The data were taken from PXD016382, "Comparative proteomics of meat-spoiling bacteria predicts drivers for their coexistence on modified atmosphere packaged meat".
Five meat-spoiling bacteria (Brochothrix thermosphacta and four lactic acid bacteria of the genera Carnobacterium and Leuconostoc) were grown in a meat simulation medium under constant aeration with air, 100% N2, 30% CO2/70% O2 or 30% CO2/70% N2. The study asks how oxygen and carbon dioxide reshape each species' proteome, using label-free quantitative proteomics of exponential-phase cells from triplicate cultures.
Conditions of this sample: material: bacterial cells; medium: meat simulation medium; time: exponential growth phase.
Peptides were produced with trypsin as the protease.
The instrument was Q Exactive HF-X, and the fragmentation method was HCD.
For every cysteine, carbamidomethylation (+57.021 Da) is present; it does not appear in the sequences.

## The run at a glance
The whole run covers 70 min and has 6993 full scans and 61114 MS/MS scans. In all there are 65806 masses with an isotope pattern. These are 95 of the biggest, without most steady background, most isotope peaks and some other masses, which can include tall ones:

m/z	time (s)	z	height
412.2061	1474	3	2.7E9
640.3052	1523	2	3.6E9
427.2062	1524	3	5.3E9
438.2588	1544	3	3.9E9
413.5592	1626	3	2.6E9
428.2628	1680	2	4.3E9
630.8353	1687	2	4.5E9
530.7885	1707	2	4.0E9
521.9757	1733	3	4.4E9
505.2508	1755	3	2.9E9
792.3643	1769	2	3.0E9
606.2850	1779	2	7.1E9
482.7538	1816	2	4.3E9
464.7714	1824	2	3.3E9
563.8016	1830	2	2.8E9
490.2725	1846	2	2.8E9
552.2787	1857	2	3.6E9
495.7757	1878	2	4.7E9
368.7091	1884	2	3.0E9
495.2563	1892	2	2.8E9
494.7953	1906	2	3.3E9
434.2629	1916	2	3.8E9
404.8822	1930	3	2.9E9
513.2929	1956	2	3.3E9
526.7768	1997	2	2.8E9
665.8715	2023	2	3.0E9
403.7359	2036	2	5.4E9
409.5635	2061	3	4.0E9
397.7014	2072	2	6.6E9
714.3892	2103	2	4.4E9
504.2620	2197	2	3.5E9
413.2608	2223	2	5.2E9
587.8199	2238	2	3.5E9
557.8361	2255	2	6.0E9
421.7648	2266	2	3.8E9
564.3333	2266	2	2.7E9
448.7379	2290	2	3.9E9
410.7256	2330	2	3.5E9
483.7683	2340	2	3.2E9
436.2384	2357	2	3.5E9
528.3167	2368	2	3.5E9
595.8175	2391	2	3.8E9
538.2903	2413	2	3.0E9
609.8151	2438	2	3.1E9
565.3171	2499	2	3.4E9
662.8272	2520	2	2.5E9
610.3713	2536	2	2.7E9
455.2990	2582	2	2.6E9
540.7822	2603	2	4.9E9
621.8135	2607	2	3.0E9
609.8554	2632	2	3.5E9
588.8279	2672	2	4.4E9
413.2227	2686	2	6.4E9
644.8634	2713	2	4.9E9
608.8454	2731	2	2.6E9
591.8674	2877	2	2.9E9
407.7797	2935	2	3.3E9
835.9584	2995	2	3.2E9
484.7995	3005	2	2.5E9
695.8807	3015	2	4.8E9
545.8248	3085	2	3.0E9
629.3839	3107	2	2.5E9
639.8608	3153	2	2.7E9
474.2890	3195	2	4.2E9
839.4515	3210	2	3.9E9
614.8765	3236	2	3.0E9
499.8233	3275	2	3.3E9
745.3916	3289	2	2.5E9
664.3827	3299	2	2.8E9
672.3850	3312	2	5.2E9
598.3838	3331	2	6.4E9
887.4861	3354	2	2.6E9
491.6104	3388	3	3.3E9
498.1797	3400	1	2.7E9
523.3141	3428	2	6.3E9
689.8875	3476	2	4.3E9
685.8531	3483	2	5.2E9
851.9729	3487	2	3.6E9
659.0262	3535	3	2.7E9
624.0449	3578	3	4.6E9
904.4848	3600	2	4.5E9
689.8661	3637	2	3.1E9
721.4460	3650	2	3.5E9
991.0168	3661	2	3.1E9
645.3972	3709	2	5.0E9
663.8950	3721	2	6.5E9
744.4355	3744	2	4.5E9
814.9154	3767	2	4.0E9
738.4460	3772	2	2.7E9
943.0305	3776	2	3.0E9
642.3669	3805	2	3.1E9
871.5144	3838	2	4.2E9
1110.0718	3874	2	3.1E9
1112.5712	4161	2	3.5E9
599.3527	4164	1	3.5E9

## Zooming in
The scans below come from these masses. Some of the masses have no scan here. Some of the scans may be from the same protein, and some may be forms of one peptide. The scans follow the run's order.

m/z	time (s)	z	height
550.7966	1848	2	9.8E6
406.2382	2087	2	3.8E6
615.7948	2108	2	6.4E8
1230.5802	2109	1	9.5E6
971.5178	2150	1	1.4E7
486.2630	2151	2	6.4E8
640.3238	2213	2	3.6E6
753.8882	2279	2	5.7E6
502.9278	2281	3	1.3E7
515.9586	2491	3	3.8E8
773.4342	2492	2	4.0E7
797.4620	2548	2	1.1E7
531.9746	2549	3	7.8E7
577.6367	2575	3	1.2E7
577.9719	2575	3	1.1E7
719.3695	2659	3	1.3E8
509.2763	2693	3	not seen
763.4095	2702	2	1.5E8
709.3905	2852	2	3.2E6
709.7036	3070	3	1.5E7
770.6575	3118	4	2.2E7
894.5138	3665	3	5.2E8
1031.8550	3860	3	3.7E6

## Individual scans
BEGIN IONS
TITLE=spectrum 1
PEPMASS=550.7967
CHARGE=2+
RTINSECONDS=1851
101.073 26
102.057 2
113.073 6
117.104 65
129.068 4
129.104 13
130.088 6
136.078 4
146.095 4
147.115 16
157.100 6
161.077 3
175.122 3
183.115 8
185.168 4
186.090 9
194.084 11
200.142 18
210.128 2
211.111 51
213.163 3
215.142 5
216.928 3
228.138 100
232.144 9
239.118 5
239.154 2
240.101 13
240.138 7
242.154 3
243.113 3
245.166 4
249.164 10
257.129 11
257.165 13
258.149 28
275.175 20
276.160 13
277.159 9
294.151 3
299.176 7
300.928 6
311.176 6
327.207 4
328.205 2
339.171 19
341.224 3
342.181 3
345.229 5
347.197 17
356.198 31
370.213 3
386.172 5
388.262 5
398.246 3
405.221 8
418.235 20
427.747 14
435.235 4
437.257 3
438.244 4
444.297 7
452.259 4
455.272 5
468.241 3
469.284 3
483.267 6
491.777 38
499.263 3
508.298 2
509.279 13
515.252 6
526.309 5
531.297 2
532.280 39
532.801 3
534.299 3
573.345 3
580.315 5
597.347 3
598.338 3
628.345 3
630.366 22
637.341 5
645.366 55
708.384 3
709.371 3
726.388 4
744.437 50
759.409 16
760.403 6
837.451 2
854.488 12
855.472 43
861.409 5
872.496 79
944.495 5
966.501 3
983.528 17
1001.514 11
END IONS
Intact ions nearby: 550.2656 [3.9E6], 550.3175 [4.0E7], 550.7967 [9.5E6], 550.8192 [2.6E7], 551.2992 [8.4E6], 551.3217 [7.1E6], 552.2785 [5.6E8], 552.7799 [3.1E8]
Assignments: imm(Q) 101.073, y6 630.366, y7 759.409, a2 129.104, y10 1001.514, y2 232.144, y4 444.297, b2 157.100, y9 944.495, y3 345.229, y8-H2O++ 435.235, y1 175.122, y5 573.345, b4 342.181, y3-NH3 328.205, imm(E) 102.057
First choice: VGGQEGEVIGR (0.90)
Source protein: BMP family ABC transporter substrate-binding protein (CKN69_12515, A0A2R8A1H4)

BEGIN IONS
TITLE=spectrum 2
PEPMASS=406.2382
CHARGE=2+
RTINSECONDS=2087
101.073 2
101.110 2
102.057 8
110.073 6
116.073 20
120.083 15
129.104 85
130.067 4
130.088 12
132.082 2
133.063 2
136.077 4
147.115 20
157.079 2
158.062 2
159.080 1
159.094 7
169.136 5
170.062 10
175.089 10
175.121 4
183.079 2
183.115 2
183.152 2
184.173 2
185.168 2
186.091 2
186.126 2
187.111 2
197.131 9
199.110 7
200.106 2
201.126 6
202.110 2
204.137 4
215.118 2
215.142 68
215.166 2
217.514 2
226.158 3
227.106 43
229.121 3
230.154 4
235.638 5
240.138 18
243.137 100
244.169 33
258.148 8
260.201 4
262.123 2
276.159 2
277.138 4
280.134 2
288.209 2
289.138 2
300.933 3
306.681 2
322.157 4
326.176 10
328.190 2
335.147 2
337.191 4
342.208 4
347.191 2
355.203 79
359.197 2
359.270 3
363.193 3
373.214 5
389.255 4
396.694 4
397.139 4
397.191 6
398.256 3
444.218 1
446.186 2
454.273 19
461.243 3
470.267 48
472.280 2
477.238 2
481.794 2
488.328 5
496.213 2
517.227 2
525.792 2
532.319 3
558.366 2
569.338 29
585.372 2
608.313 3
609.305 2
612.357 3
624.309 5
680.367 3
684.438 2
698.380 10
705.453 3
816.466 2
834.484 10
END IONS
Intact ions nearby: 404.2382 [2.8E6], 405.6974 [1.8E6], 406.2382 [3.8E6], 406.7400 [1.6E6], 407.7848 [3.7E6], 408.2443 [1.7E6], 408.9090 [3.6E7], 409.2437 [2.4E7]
Assignments: b2 243.137, y3-H2O 355.203, a2 215.142, y4 470.267, internal-PE 227.106, y2 244.169, y5 569.338, y1 116.073, internal-VPEK 454.273, internal-EK-H2O 240.138, internal-EVP 326.176, y6 698.380, internal-VP 197.131, imm(E) 102.057, internal-EK 258.148, internal-PE-CO 199.110, internal-EV-CO 201.126, y4++ 235.638, y3 373.214, internal-VP-CO 169.136, b3 342.208, internal-EK-CO 230.154, internal-EV 229.121, y2-H2O 226.158, y6-H2O 680.367, imm(K) 101.110
First choice: IEVPEKP (0.99)
Source protein: BMP family ABC transporter substrate-binding protein (CKN69_12515, A0A2R8A1H4)

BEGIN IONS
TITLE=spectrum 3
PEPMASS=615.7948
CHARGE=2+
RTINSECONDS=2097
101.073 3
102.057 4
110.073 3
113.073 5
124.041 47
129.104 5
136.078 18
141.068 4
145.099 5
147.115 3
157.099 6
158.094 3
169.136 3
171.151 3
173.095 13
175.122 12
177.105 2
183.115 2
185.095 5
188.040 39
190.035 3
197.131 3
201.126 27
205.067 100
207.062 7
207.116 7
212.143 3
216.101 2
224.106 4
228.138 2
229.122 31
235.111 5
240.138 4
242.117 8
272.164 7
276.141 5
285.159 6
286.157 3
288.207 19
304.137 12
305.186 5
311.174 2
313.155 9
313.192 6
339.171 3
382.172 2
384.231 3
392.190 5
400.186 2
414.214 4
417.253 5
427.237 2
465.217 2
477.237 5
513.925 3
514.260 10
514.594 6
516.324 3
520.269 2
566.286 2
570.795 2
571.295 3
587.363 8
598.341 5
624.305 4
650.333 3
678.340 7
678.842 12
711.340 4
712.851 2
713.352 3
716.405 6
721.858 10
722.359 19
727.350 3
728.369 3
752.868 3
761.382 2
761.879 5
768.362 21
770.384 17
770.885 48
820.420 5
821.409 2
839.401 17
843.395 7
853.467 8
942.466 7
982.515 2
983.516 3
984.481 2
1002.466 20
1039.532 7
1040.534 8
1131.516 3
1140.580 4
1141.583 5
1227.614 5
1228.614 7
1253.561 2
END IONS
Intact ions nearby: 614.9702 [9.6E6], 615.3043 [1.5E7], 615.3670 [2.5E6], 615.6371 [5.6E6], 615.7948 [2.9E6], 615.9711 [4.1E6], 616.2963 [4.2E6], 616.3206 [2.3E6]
Assignments: b2 229.122, a2 201.126, y8 768.362, y10 1002.466, imm(Y) 136.078, y9 839.401, y3 305.186, b3 392.190, y5 477.237, y1-H2O 129.104, y6 624.305, y7 711.340, imm(E) 102.057, y1 147.115, y11 1131.516, internal-AGS 216.101
First choice: VEYAGSFGDSAK (0.99)
Source protein: BMP family ABC transporter substrate-binding protein (CKN69_12515, A0A2R8A1H4)
Probable co-eluting peptide: GM[Oxidation]VPSGASTGEHEAVELR, charge 3, m/z 614.97; its peaks: y1 175.122, b2 205.067, y2 288.207, b3 304.137, y3 417.253, y4 516.324, y5 587.363, y6 716.405, y7 853.467, y8 982.515, y9 1039.532, y10 1140.580, y11 1227.614

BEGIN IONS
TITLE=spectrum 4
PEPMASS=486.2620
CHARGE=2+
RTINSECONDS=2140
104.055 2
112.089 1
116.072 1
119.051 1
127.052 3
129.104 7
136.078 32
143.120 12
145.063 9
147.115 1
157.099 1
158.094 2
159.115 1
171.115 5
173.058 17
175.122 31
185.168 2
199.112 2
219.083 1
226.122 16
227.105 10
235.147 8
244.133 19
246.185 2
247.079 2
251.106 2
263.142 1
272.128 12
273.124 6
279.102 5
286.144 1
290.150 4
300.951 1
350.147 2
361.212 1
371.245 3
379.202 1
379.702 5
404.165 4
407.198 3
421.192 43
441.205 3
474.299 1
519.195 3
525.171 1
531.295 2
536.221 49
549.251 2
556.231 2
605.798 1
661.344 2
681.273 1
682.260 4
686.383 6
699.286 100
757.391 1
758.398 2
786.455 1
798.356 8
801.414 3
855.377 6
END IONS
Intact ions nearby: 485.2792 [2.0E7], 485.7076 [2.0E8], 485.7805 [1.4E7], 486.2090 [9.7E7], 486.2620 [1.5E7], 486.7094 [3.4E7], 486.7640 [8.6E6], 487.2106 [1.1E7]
Assignments: a2 143.120, y1-H2O 129.104, y6 686.383, b2 171.115, y7 801.414, y2 246.185, y3 361.212, y4 474.299, y1 147.115, b3 286.144
First choice: AVDPDIDVK (0.90)
Source protein: BMP family ABC transporter substrate-binding protein (CKN69_12515, A0A2R8A1H4)

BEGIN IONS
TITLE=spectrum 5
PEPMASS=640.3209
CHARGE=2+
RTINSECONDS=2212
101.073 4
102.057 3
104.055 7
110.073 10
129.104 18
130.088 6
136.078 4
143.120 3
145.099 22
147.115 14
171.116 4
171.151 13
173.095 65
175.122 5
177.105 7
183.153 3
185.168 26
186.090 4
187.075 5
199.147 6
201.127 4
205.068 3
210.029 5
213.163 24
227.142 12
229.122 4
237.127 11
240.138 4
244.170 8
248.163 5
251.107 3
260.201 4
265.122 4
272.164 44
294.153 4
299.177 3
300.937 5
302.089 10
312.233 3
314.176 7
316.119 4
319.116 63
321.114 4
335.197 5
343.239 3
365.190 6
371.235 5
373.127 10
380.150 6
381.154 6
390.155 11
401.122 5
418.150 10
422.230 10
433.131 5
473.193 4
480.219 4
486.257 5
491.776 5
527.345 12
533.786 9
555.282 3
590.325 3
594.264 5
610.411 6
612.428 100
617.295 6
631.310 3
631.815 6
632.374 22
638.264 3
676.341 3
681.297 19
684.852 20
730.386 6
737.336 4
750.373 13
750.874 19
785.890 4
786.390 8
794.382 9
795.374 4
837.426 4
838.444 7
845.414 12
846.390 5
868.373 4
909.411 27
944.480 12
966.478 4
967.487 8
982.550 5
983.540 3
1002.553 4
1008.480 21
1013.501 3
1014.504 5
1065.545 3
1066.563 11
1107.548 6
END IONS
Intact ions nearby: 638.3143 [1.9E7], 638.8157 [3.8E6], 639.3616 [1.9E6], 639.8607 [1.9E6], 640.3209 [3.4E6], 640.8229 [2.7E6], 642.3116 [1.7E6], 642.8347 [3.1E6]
Assignments: b2 173.095, b3 272.164, y8 909.411, a2 145.099, y9 1008.480, y6 681.297, y1-H2O 129.104, y1 147.115, y9-CH4SO 944.480, y8-CH4SO 845.414, y7 794.382, a3 244.170, internal-VVD 314.176, imm(M) 104.055, y3 365.190, y1-NH3 130.088, prec-NH3++ 631.815, y10 1107.548, y6-CH4SO 617.295, y7-CH4SO 730.386, y5 594.264, b4 371.235, y2 294.153, y4 480.219, a4 343.239
First choice: TAVVDISNDAM[Oxidation]K (0.99)
Source protein: BMP family ABC transporter substrate-binding protein (CKN69_12515, A0A2R8A1H4)

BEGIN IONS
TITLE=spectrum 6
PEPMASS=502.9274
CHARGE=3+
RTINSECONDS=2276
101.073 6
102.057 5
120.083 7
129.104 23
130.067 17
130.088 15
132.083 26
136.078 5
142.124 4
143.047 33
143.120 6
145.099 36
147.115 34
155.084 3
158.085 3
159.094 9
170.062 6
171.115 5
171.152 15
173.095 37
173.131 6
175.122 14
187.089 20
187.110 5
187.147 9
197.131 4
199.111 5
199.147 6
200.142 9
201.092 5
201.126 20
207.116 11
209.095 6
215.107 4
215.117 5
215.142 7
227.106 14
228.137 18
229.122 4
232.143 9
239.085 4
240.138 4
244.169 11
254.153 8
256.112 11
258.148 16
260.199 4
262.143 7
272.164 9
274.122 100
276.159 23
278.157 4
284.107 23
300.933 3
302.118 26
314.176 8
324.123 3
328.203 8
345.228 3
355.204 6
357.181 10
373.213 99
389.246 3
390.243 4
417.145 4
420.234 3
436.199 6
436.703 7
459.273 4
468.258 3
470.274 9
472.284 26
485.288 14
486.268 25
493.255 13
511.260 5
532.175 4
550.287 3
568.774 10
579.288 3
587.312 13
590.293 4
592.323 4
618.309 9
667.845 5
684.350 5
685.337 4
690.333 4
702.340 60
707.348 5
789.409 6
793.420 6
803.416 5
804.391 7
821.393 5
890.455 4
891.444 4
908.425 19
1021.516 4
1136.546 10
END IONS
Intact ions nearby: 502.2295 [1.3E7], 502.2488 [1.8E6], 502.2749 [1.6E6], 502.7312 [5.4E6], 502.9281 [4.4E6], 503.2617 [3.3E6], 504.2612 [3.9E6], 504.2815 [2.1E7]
Relative to scan 5, this peptide measures about 227.13 Da heavier. Recurring here: scan 5's b2, b3 and y1. Moved by the same mass: that scan's y3 to 592.323 (y5 here), y4 to 707.348 (y6 here), y5 to 821.393 (y7 here), y6 to 908.425 (y8 here), y7 to 1021.516 (y9 here).
Assignments: y3-NH3 373.213, b2 173.095, a2 145.099, y1 147.115, b5 486.268, y1-H2O 129.104, y8 908.425, y1-NH3 130.088, a3 244.169, y10 1136.546, y10++ 568.774, b3 272.164, y11++ 618.309, internal-VVD 314.176, b3-H2O 254.153, y2 262.143, y7 821.393, y9++ 511.260, y6 707.348, y12++ 667.845, y3-NH3++ 187.110, y9 1021.516, y3 390.243, y5 592.323, b2-H2O 155.084
First choice: TAVVDISNDAMKDK (0.99)
Source protein: BMP family ABC transporter substrate-binding protein (CKN69_12515, A0A2R8A1H4)
Probable co-eluting peptide: DWDDVPEK, charge 2, m/z 502.23; its peaks: y2 276.159, b2 302.118, b3 417.145, y4 472.284, b4 532.175, y5 587.312, y6 702.340

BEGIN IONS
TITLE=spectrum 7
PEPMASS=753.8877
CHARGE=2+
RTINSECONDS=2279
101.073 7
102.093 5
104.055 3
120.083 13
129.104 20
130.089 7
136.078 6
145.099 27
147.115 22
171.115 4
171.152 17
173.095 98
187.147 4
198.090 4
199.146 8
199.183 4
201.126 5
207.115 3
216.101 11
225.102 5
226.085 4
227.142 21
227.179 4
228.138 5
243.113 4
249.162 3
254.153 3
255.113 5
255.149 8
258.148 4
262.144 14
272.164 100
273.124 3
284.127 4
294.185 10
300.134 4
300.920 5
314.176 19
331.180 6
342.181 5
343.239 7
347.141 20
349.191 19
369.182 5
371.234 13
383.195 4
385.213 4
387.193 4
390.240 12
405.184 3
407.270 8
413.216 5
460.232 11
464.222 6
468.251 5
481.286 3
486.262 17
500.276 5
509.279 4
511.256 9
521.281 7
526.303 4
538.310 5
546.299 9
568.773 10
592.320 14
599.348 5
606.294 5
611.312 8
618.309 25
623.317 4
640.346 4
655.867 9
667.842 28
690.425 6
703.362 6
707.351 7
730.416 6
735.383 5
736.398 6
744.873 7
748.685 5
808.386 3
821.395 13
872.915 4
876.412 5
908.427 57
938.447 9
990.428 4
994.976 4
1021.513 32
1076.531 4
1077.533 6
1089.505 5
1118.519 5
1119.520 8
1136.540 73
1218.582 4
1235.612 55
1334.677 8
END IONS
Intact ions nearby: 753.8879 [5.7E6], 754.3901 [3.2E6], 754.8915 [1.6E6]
The same neutral mass as scan 6, at another charge and at about the same time. Shared peaks include that scan's y7, y8, y9, y9++, y10, y10++, y11++ and y12++.
Assignments: b3 272.164, b2 173.095, y10 1136.540, y8 908.427, y11 1235.612, y9 1021.513, y12++ 667.842, a2 145.099, y11++ 618.309, y1 147.115, y1-H2O 129.104, internal-VVD 314.176, b5 486.262, internal-VV-CO 171.152, y2 262.144, y5 592.320, y7 821.395, b4 371.234, y3 390.240, y10++ 568.773, y9++ 511.256, y12 1334.677, y10-NH3 1119.520, internal-VV 199.146, a4 343.239, y1-NH3 130.089, y6 707.351, y4 521.281, y13++ 703.362, y10-H2O 1118.519, b5-H2O 468.251, internal-IS 201.126, b6 599.348, b12++ 623.317, internal-AVVD 385.213, internal-AV 171.115, y11-NH3 1218.582, b3-H2O 254.153, imm(M) 104.055
First choice: TAVVDISNDAMKDK (0.99)
Source protein: BMP family ABC transporter substrate-binding protein (CKN69_12515, A0A2R8A1H4)

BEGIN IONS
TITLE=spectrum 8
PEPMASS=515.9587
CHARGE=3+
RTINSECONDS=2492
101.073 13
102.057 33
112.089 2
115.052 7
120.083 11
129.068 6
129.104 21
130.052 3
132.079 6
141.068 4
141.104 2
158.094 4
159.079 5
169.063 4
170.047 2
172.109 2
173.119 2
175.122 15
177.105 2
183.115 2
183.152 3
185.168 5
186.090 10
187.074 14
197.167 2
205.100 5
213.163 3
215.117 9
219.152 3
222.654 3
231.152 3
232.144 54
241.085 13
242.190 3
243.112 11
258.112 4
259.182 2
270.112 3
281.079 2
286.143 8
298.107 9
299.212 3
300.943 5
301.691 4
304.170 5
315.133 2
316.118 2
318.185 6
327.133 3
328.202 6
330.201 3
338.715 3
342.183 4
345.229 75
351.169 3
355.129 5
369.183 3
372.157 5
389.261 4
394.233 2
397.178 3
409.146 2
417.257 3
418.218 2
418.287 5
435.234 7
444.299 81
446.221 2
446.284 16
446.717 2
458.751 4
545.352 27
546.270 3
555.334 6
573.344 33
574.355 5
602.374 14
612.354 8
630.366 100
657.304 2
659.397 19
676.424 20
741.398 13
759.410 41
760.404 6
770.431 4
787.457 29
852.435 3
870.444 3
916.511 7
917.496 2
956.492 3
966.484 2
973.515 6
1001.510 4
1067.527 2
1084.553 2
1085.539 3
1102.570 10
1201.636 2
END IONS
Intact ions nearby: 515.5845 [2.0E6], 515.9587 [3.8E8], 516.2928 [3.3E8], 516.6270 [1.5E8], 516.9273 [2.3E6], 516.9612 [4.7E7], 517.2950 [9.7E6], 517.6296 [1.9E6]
Against scan 1, the neutral mass is about 445.28 Da heavier. Shared peaks include scan 1's y1, y2, y3, y4, y5, y6, y7 and y10. Moved by the same mass: that scan's b2 to 602.374 (b6 here), b4 to 787.457 (b8 here).
Assignments: y6 630.366, y4 444.299, y3 345.229, y2 232.144, y7 759.410, y5 573.344, imm(E) 102.057, b8 787.457, b5 545.352, b7 659.397, b4 446.284, y1 175.122, internal-EG 187.074, b6 602.374, y7-H2O 741.398, imm(Q) 101.073, imm(F) 120.083, internal-GGQ 243.112, internal-GQ 186.090, b11 1102.570, y2-NH3 215.117, internal-EGE-H2O 298.107, internal-GEV 286.143, y6-H2O 612.354, internal-GG 115.052, y8-H2O++ 435.234, b10 973.515, internal-LGF 318.185, y3-NH3 328.202, y5-H2O 555.334, internal-VI-CO 185.168, a4 418.287, internal-EG-CO 159.079, internal-GGQE 372.157, internal-GF 205.100, internal-GFV 304.170, internal-EG-H2O 169.063, b8-NH3 770.431, y1-NH3 158.094, internal-QE 258.112, b9++ 458.751, y10 1001.510, b6++ 301.691, internal-VGGQ 342.183, b3 299.212, y8-NH3 870.444, b2 242.190, b11-NH3 1085.539, y4++ 222.654, b10-NH3 956.492, internal-VI 213.163, b7++ 330.201, internal-LGFV 417.257, b3-H2O++ 141.104, b12 1201.636, internal-EGE 316.118, internal-GF-CO 177.105, b8++ 394.233, b11-H2O 1084.553, y3++ 173.119, imm(R-NH3) 112.089, internal-GQE 315.133
First choice: KLGFVGGQEGEVIGR (0.99)
Source protein: BMP family ABC transporter substrate-binding protein (CKN69_12515, A0A2R8A1H4)

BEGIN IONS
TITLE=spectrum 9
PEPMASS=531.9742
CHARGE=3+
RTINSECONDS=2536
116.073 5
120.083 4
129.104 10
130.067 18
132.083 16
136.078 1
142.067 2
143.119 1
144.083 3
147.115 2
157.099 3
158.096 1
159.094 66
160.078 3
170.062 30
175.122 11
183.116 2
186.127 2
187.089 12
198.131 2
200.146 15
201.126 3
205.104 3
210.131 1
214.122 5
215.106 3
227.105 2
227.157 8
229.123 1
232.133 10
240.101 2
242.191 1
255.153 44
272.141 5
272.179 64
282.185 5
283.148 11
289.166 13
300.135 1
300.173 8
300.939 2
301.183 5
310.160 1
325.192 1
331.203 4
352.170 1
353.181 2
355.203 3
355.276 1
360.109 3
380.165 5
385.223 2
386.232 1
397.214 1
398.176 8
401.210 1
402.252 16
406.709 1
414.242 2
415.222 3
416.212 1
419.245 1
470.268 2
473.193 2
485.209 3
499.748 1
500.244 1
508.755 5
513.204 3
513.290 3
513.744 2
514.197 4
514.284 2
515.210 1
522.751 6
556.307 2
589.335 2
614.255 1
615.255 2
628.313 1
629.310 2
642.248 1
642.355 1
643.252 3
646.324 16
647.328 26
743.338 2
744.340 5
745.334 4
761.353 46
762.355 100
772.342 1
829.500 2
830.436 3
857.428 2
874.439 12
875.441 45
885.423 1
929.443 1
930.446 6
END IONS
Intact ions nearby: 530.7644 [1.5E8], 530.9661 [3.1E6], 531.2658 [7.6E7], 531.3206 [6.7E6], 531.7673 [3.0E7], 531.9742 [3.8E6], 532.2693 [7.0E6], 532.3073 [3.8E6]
Assignments: y1 116.073, y3-H2O 355.203, b9++ 513.290, y4 470.268, b3-NH3 353.181, y10++ 556.307, b2-NH3 240.101
First choice: QQIIDGKIEVPEKP (0.90)
Source protein: BMP family ABC transporter substrate-binding protein (CKN69_12515, A0A2R8A1H4)

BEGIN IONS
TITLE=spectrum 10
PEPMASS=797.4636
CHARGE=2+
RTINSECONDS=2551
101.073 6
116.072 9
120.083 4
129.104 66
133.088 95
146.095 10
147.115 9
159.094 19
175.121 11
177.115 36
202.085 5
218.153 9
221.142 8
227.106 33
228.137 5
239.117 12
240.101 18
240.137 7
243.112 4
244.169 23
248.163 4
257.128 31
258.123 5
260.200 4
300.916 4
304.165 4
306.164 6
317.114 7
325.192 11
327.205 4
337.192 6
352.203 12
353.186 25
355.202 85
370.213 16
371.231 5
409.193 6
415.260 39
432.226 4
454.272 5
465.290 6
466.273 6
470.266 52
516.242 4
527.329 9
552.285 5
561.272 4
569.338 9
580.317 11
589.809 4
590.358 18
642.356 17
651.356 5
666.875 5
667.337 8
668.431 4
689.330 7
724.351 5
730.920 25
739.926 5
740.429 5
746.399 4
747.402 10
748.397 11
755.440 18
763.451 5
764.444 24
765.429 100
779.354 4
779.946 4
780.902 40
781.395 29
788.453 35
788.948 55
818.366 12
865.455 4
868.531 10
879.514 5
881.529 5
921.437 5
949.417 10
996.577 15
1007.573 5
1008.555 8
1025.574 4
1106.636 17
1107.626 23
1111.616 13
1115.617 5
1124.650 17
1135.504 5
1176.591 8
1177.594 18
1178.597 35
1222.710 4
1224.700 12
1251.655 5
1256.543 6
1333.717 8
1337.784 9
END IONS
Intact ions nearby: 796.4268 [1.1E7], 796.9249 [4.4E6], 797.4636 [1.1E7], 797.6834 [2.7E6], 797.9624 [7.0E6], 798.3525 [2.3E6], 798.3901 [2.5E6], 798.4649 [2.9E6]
Compared with scan 2, this peptide measures about 782.45 Da heavier. Shared peaks include scan 2's y1, y2, y4 and y5. Moved by the same mass: that scan's b2 to 1025.574 (b9 here), b3 to 1124.650 (b10 here).
Assignments: b7-H2O 765.429, y3-H2O 355.202, prec-NH3++ 788.948, y4 470.266, prec-H2O++ 788.453, internal-PE 227.106, b2 257.128, b3-NH3 353.186, b13-H2O++ 730.920, b10-NH3 1107.626, y2 244.169, b2-NH3 240.101, b10-H2O 1106.636, b10 1124.650, b3 370.213, y9 996.577, y10 1111.616, b2-H2O 239.117, y11 1224.700, b3-H2O 352.203, b5-H2O 580.317, y5 569.338, y1 116.072, y12 1337.784, b12-NH3 1333.717, b9-NH3 1008.555, a1 101.073, b4-NH3 466.273, b4-H2O 465.290, b8-NH3 879.514, internal-VPEK 454.272, b12-H2O++ 666.875, internal-KIE 371.231, b9-H2O 1007.573, b13++ M+1 740.429, b13++ 739.926, b9 1025.574
First choice: QQIIDGKIEVPEKP (0.90)
Source protein: BMP family ABC transporter substrate-binding protein (CKN69_12515, A0A2R8A1H4)
Probable co-eluting peptide: IGETHEGASQMDWMEQEQER, charge 3, m/z 797.68; its peaks: y1 175.121, y2 304.165, y3 432.226, y4 561.272, y5 689.330, y7 949.417, y8 1135.504, b12 1256.543

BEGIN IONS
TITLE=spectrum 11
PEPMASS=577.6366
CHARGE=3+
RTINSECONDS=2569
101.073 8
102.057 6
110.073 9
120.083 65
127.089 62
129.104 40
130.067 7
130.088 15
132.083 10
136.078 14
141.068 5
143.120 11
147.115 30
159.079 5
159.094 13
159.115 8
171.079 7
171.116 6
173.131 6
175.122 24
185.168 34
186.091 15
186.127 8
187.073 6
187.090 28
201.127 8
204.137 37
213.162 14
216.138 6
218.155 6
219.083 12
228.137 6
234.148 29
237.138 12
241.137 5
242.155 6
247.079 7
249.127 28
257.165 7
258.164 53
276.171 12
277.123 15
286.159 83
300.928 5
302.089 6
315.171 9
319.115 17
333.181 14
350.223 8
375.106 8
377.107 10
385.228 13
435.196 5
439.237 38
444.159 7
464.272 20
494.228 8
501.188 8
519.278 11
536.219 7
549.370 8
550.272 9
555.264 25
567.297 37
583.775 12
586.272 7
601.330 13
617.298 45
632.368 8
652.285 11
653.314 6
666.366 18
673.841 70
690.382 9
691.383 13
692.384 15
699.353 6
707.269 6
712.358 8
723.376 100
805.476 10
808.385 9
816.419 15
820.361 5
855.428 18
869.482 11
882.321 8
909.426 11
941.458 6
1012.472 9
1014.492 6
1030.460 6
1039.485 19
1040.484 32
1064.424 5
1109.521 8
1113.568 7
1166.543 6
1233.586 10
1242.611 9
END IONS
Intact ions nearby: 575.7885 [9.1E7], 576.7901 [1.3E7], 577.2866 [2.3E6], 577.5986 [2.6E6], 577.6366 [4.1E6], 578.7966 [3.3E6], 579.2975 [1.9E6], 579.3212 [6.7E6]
Assignments: y13++ 723.376, b2 286.159, y12++ 673.841, a2 258.164, y11++ 617.298, y1-H2O 129.104, y2 204.137, y1 147.115, y1-NH3 130.088, y14++ 816.419, y3 333.181, b3 385.228, imm(W) 159.094, y11 1233.586, y3-H2O 315.171, imm(Q) 101.073, y2-H2O 186.127, imm(E) 102.057
First choice: VWVIGVDRDQTEEGK (0.99)
Source protein: BMP family ABC transporter substrate-binding protein (CKN69_12515, A0A2R8A1H4)

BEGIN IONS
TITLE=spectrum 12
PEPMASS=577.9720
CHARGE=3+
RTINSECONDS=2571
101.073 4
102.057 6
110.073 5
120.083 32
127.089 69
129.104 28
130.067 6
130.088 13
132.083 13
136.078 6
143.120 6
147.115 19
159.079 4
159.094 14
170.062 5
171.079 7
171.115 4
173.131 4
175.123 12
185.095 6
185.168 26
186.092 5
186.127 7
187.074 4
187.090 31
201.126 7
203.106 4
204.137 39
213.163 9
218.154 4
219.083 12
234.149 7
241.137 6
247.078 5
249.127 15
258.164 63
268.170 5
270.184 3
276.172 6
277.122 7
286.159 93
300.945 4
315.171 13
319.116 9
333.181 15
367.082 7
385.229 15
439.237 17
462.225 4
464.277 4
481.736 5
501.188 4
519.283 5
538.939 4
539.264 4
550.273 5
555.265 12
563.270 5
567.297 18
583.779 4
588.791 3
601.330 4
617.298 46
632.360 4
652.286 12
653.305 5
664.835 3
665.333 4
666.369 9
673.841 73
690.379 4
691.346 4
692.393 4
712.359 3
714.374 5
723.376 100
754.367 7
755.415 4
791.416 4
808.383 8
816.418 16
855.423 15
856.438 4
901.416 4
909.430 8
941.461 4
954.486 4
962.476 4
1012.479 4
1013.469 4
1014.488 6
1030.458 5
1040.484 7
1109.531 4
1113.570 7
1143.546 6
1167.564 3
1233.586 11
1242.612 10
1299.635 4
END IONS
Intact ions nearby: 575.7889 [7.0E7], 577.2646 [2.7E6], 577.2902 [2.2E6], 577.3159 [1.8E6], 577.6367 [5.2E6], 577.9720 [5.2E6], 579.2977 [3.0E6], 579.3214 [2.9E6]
Assignments: y13++ 723.376, b2 286.159, y12++ 673.841, a2 258.164, y11++ 617.298, y2 204.137, y1-H2O 129.104, internal-VI-CO 185.168, y1 147.115, y14++ 816.418, y3 333.181, b3 385.229, imm(W) 159.094, y3-H2O 315.171, y1-NH3 130.088, y11 1233.586, internal-VI 213.163, y2-H2O 186.127, imm(E) 102.057, internal-IG-CO 143.120, y13-H2O++ 714.374, y8++ 481.736, y5 563.270, internal-IG 171.115, internal-EG-CO 159.079, b12-NH3++ 691.346, y12-NH3++ 665.333, y4 462.225, imm(Q) 101.073, y8 962.476, internal-EG 187.074, internal-VIG 270.184, y12-H2O++ 664.835, y10++ 588.791
First choice: VWVIGVDRDQTEEGK via the M+1 peak (0.99)
Source protein: BMP family ABC transporter substrate-binding protein (CKN69_12515, A0A2R8A1H4)

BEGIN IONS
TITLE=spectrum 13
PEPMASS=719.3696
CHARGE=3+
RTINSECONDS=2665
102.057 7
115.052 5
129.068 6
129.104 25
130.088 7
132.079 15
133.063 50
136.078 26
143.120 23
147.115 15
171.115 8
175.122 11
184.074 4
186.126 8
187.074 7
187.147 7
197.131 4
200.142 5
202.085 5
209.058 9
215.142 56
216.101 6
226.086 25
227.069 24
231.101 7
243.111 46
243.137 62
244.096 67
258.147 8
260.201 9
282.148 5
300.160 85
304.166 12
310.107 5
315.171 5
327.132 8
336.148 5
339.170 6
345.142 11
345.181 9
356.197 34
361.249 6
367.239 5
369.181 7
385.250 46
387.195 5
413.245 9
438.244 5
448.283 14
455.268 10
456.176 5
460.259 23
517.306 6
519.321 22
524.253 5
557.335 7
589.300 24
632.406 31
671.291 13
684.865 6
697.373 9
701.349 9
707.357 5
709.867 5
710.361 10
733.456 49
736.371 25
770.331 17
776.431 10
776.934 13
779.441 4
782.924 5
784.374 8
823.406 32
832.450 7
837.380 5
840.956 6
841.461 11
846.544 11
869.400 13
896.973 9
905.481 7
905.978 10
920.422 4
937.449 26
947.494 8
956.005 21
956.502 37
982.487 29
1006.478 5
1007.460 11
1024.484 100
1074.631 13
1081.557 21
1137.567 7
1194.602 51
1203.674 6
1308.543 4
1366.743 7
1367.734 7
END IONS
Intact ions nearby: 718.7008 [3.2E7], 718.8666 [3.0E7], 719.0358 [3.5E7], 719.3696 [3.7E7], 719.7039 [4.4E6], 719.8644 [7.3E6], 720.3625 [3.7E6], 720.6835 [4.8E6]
Assignments: b2 244.096, y7 733.456, y18++ M+1 956.502, y6 632.406, imm(Y) 136.078, y1-H2O 129.104, b2-H2O 226.086, b2-NH3 227.069, y5 519.321, y18++ 956.005, y1 147.115, y4 448.283, y15++ M+1 776.934, y11 1074.631, y16++ M+1 841.461, y8 846.544, b3 345.142, y17++ M+1 905.978, y15++ 776.431, y2 260.201, y17-NH3++ 896.973, b3-H2O 327.132, y18-NH3++ 947.494, imm(E) 102.057, y13 M+1 1367.734, y13 1366.743, y17++ 905.481, y16-NH3++ 832.450, y1-NH3 130.088, y12 1203.674, y16++ 840.956, y3 361.249, a2 216.101, internal-EGK 315.171, b4-H2O 456.176, b12 1308.543
First choice: DQTEEGKYEGGNLTLASTLK via the M+2 peak (0.99)
Source protein: BMP family ABC transporter substrate-binding protein (CKN69_12515, A0A2R8A1H4)

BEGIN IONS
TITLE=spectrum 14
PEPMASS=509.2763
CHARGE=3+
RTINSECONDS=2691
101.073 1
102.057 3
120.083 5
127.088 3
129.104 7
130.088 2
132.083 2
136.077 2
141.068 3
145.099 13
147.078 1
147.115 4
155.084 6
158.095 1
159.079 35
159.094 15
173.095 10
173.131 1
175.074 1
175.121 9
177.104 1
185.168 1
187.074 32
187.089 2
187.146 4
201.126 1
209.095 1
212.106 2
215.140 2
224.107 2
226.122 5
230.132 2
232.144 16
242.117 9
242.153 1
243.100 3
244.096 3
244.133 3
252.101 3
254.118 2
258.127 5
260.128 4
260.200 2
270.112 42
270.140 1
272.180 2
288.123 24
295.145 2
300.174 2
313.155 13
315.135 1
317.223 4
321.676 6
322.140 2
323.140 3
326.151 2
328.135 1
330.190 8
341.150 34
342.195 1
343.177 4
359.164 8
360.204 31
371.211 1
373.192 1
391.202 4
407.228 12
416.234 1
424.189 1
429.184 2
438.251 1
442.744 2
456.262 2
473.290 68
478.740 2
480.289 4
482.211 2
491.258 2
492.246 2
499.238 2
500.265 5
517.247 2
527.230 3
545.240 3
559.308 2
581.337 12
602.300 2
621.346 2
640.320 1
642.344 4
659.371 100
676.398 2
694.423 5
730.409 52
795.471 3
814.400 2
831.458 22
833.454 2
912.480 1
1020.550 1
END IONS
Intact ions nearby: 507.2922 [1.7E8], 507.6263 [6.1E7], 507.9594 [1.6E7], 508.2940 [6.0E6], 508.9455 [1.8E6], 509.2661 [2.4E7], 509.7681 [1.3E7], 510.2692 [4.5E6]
Assignments: y5 581.337, y1-H2O 129.104, y6 694.423, b2-H2O 226.122, imm(F) 120.083, y4 480.289, y3 317.223, y1 147.115, b3 391.202, y7 795.471, imm(E) 102.057, b2 244.133, y11-H2O++ 559.308, b6 602.300, y1-NH3 130.088, y2 260.200, imm(Y) 136.077, b3-H2O 373.192, y10-H2O 1020.550
First choice: DKFPGGETLTYGLK (0.90)
Source protein: BMP family ABC transporter substrate-binding protein (CKN69_12515, A0A2R8A1H4)
Probable co-eluting peptide: DATAWLQGR, charge 2, m/z 509.26; its peaks: y1 175.121, b2 187.074, y2 232.144, b3 288.123, y3 360.204, y4 473.290, b5 545.240, y5 659.371, y6 730.409, y7 831.458

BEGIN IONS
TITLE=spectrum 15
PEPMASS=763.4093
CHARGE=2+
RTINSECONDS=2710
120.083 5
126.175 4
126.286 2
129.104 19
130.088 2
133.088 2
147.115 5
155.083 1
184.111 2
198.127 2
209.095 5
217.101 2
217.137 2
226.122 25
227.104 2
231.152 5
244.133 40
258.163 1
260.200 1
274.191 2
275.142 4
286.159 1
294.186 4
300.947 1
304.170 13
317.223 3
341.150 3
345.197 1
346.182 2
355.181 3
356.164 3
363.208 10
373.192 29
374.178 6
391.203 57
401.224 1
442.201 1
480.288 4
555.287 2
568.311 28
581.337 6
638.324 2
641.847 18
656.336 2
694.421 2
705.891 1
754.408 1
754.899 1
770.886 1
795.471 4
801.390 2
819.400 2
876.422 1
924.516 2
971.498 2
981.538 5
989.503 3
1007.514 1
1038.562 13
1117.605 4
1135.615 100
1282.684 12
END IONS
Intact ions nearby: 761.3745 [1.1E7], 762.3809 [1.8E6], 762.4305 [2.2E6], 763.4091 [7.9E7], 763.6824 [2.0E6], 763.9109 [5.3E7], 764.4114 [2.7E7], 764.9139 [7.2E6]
The same neutral mass as scan 14, at another charge and at about the same time. The peaks in common include scan 14's b3, y1, y2, y3, y4, y5, y6 and y7.
Assignments: y11 1135.615, b3 391.203, b2 244.133, b3-H2O 373.192, y11++ 568.311, b2-H2O 226.122, y1-H2O 129.104, y12++ 641.847, y10 1038.562, y12 1282.684, a3 363.208, y5 581.337, b3-NH3 374.178, y1 147.115, y9 981.538, imm(F) 120.083, y4 480.288, y7 795.471, y11-H2O 1117.605, y3 317.223, internal-PGGE 341.150, y6 694.421, internal-PGGETL 555.287, b2-NH3 227.104, y1-NH3 130.088, y8 924.516, prec-H2O++ 754.408, prec-NH3++ 754.899, internal-PGGET 442.201, internal-PG 155.083, y2 260.200, y13++ 705.891
First choice: DKFPGGETLTYGLK (0.99)
Source protein: BMP family ABC transporter substrate-binding protein (CKN69_12515, A0A2R8A1H4)

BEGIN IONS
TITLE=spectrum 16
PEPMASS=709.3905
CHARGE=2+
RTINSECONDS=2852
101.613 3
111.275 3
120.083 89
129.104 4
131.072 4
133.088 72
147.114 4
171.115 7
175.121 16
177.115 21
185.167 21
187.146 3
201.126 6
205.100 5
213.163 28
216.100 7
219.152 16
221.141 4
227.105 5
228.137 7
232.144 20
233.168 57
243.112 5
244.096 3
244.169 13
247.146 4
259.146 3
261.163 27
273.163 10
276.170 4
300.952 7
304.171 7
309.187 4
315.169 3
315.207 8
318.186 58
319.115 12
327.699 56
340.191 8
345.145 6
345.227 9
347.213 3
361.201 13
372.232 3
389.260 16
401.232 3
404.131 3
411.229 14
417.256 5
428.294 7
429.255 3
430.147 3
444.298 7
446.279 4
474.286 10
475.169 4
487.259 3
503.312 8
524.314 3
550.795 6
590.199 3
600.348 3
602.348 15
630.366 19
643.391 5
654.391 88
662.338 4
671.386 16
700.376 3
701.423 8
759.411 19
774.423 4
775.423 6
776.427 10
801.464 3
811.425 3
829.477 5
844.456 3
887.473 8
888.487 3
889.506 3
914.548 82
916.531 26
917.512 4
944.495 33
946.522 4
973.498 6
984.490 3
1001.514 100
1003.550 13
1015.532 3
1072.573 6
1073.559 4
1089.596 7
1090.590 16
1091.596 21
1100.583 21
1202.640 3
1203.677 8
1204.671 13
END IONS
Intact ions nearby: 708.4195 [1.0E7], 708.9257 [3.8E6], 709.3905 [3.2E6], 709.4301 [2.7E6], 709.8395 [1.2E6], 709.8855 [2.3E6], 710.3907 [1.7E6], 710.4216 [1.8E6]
Relative to scan 8, the neutral mass is about 128.09 Da lighter. Recurring here: that scan's y1, y2, y3, y4, y6, y7 and y10. Shifted by that mass: that scan's b5 to 417.256 (b4 here).
Assignments: y10 1001.514, imm(F) 120.083, b3 318.186, y9 944.495, y11 1100.583, y2 232.144, y7 759.411, y6 630.366, a4 389.260, y1 175.121, y3 345.227, y8 887.473, y4 444.298, internal-GFV 304.171, b2 171.115, y11++ 550.795, b4 417.256, internal-GGQ 243.112, y10-NH3 984.490, prec-H2O++ 700.376
First choice: LGFVGGQEGEVIGR (0.90)
Source protein: BMP family ABC transporter substrate-binding protein (CKN69_12515, A0A2R8A1H4)

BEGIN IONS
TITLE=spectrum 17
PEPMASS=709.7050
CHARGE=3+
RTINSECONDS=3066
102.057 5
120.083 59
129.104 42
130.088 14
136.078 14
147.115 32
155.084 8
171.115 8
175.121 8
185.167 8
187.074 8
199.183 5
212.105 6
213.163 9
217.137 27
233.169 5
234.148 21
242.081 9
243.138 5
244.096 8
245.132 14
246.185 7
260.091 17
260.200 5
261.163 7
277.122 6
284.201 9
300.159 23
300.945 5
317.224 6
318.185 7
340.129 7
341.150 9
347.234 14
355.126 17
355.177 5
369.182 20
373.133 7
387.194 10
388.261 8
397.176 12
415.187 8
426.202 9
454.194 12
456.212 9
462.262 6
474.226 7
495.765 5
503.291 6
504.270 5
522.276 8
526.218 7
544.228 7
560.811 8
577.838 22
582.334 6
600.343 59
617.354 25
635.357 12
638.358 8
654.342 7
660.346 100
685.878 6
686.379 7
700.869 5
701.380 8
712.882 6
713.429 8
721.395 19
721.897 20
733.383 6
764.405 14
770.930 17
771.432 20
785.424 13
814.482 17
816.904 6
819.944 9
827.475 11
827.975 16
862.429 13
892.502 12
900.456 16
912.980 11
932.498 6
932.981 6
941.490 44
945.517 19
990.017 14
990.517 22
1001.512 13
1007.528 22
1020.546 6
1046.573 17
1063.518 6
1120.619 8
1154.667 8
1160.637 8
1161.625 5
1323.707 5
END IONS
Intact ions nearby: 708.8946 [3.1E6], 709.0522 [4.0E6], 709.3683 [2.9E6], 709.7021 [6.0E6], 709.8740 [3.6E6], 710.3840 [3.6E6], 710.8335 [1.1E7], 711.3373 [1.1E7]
Assignments: y19+++ 660.346, imm(F) 120.083, y6-H2O 600.343, y18++ 941.490, y1-H2O 129.104, y1 147.115, a2 217.137, y9 990.517, y2 234.148, y3 347.234, imm(Y) 136.078, y19++ 990.017, y1-NH3 130.088, b2 245.132, y8 862.429, y17++ 912.980, internal-PGGE 341.150, y15++ 819.944, y11 1160.637, internal-GGE 244.096, y13++ 712.882, y4 462.262, internal-PGG 212.105, y18-NH3++ 932.981, y7 733.383, imm(E) 102.057, y12 1323.707, y9++ 495.765
First choice: FPGGETLTYGLKEDGVDLSK via the M+1 peak (0.99)
Source protein: BMP family ABC transporter substrate-binding protein (CKN69_12515, A0A2R8A1H4)

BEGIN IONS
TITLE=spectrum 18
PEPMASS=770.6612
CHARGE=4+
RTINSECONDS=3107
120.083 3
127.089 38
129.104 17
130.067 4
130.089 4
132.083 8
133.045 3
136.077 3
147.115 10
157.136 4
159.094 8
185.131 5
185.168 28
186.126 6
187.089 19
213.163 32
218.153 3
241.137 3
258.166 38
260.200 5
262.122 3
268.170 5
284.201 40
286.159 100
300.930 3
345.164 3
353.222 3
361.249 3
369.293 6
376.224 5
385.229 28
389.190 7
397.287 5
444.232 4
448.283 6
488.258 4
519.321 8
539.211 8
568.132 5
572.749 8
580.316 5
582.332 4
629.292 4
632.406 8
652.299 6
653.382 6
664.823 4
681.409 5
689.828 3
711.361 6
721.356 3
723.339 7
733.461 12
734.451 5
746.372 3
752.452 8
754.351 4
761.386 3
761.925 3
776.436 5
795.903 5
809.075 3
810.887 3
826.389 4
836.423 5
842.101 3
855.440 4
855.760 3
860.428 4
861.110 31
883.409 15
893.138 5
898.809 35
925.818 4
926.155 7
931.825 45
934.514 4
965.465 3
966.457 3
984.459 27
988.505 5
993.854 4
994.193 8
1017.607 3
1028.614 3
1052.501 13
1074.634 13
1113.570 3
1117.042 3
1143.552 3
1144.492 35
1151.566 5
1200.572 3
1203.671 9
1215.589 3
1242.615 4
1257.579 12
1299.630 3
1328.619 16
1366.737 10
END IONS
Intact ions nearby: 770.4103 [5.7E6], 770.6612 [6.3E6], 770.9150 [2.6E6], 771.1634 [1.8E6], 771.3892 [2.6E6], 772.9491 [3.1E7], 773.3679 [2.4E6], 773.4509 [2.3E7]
Assignments: b2 286.159, y26+++ 931.825, a2 258.166, y25+++ 898.809, y24+++ 861.110, b3 385.229, y1-H2O 129.104, y11 1074.634, y7 733.461, y1 147.115, y13 1366.737, y12 1203.671, y5 519.321, y6 632.406, y27+++ M+1 994.193, imm(W) 159.094, y4 448.283, y15++ 776.436, y2 260.200, y27+++ 993.854, y1-NH3 130.089, y3 361.249, imm(Y) 136.077, b22-NH3++ 1215.589, y23+++ 842.101, y22+++ 809.075, b20++ 1117.042, y10 1017.607
First choice: VWVIGVDRDQTEEGKYEGGNLTLASTLK via the M+1 peak (0.99)
Source protein: BMP family ABC transporter substrate-binding protein (CKN69_12515, A0A2R8A1H4)

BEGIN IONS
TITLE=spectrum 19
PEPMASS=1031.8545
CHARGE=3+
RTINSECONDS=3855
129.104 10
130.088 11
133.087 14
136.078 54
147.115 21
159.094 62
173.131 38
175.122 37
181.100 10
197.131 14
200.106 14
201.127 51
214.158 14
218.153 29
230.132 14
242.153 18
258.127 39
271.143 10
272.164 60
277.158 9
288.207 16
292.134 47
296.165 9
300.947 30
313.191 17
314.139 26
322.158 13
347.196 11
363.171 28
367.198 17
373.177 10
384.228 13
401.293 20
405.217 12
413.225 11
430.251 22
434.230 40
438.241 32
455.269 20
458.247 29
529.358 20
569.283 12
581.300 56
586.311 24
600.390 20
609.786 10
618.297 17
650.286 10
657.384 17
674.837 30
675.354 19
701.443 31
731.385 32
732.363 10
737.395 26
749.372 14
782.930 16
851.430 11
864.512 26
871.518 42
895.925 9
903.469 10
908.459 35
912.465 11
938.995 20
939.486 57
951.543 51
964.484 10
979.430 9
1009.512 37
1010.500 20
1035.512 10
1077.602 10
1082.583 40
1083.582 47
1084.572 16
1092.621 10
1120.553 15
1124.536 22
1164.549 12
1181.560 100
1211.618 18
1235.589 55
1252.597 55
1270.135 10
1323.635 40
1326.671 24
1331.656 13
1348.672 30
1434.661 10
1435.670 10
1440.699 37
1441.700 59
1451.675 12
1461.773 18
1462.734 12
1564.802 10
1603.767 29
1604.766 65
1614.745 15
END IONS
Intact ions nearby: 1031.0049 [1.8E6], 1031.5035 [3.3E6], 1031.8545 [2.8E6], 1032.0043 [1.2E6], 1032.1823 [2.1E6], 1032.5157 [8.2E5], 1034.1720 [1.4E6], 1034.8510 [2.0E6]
Assignments: y12 1181.560, y5 581.300, y13 1252.597, imm(Y) 136.078, y2-NH3 201.127, y14 1323.635, y4 434.230, y10 1009.512, y9 908.459, b5-NH3 438.241, y2 218.153, internal-YQA 363.171, y7 737.395, y11 1124.536, y1 147.115, b5 455.269, b2 242.153, b4-NH3 367.198, b3 313.191, a2 214.158, internal-AAG 200.106, b4 384.228, internal-IYQ 405.217, y3 347.196, y8 851.430, y18-NH3++ 912.465, y1-NH3 130.088, y1-H2O 129.104, y15-NH3 M+1 1435.670, internal-SGID 373.177, y15-NH3 1434.661, internal-QAA 271.143, b3-NH3 296.165
First choice: QLAAAM[Oxidation]YNSGIDIIYQAAGDTGNGVFSEAK via the M+2 peak (0.80) / QLAAAM[Oxidation]YN[Deamidated]SGIDIIYQAAGDTGNGVFSEAK via the M+1 peak (0.05)
The extra dalton could be deamidation or an isotope peak.
Source protein: BMP family ABC transporter substrate-binding protein (CKN69_12515, A0A2R8A1H4)

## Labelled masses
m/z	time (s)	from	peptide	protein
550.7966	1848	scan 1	VGGQEGEVIGR	BMP family ABC transporter substrate-binding protein (A0A2R8A1H4)
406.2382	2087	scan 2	IEVPEKP	BMP family ABC transporter substrate-binding protein (A0A2R8A1H4)
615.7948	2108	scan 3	VEYAGSFGDSAK	BMP family ABC transporter substrate-binding protein (A0A2R8A1H4)
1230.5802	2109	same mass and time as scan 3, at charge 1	VEYAGSFGDSAK	BMP family ABC transporter substrate-binding protein (A0A2R8A1H4)
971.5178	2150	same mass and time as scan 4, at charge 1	AVDPDIDVK	BMP family ABC transporter substrate-binding protein (A0A2R8A1H4)
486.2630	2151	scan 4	AVDPDIDVK	BMP family ABC transporter substrate-binding protein (A0A2R8A1H4)
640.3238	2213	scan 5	TAVVDISNDAM[Oxidation]K	BMP family ABC transporter substrate-binding protein (A0A2R8A1H4)
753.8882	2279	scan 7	TAVVDISNDAMKDK	BMP family ABC transporter substrate-binding protein (A0A2R8A1H4)
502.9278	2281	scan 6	TAVVDISNDAMKDK	BMP family ABC transporter substrate-binding protein (A0A2R8A1H4)
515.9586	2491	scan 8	KLGFVGGQEGEVIGR	BMP family ABC transporter substrate-binding protein (A0A2R8A1H4)
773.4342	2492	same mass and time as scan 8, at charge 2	KLGFVGGQEGEVIGR	BMP family ABC transporter substrate-binding protein (A0A2R8A1H4)
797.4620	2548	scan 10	QQIIDGKIEVPEKP	BMP family ABC transporter substrate-binding protein (A0A2R8A1H4)
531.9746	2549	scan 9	QQIIDGKIEVPEKP	BMP family ABC transporter substrate-binding protein (A0A2R8A1H4)
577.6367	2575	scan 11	VWVIGVDRDQTEEGK	BMP family ABC transporter substrate-binding protein (A0A2R8A1H4)
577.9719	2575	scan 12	VWVIGVDRDQTEEGK via the M+1 peak	BMP family ABC transporter substrate-binding protein (A0A2R8A1H4)
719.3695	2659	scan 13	DQTEEGKYEGGNLTLASTLK via the M+2 peak	BMP family ABC transporter substrate-binding protein (A0A2R8A1H4)
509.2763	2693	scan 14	DKFPGGETLTYGLK	BMP family ABC transporter substrate-binding protein (A0A2R8A1H4)
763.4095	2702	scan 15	DKFPGGETLTYGLK	BMP family ABC transporter substrate-binding protein (A0A2R8A1H4)
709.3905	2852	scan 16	LGFVGGQEGEVIGR	BMP family ABC transporter substrate-binding protein (A0A2R8A1H4)
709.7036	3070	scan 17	FPGGETLTYGLKEDGVDLSK via the M+1 peak	BMP family ABC transporter substrate-binding protein (A0A2R8A1H4)
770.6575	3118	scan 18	VWVIGVDRDQTEEGKYEGGNLTLASTLK via the M+1 peak	BMP family ABC transporter substrate-binding protein (A0A2R8A1H4)
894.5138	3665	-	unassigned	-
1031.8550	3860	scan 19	QLAAAM[Oxidation]YNSGIDIIYQAAGDTGNGVFSEAK via the M+2 peak (uncertain)	BMP family ABC transporter substrate-binding protein (A0A2R8A1H4)

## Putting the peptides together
- Scans 1, 2, 3, 4, 5, 6, 7, 8, 9, 10, 11, 12, 13, 14, 15, 16, 17, 18 and 19: 15 peptides of BMP family ABC transporter substrate-binding protein (CKN69_12515, A0A2R8A1H4). These scans cover residues 166-180, 191-211, 214-243, 254-281, 285-318 and 334-347 of its 347 residues.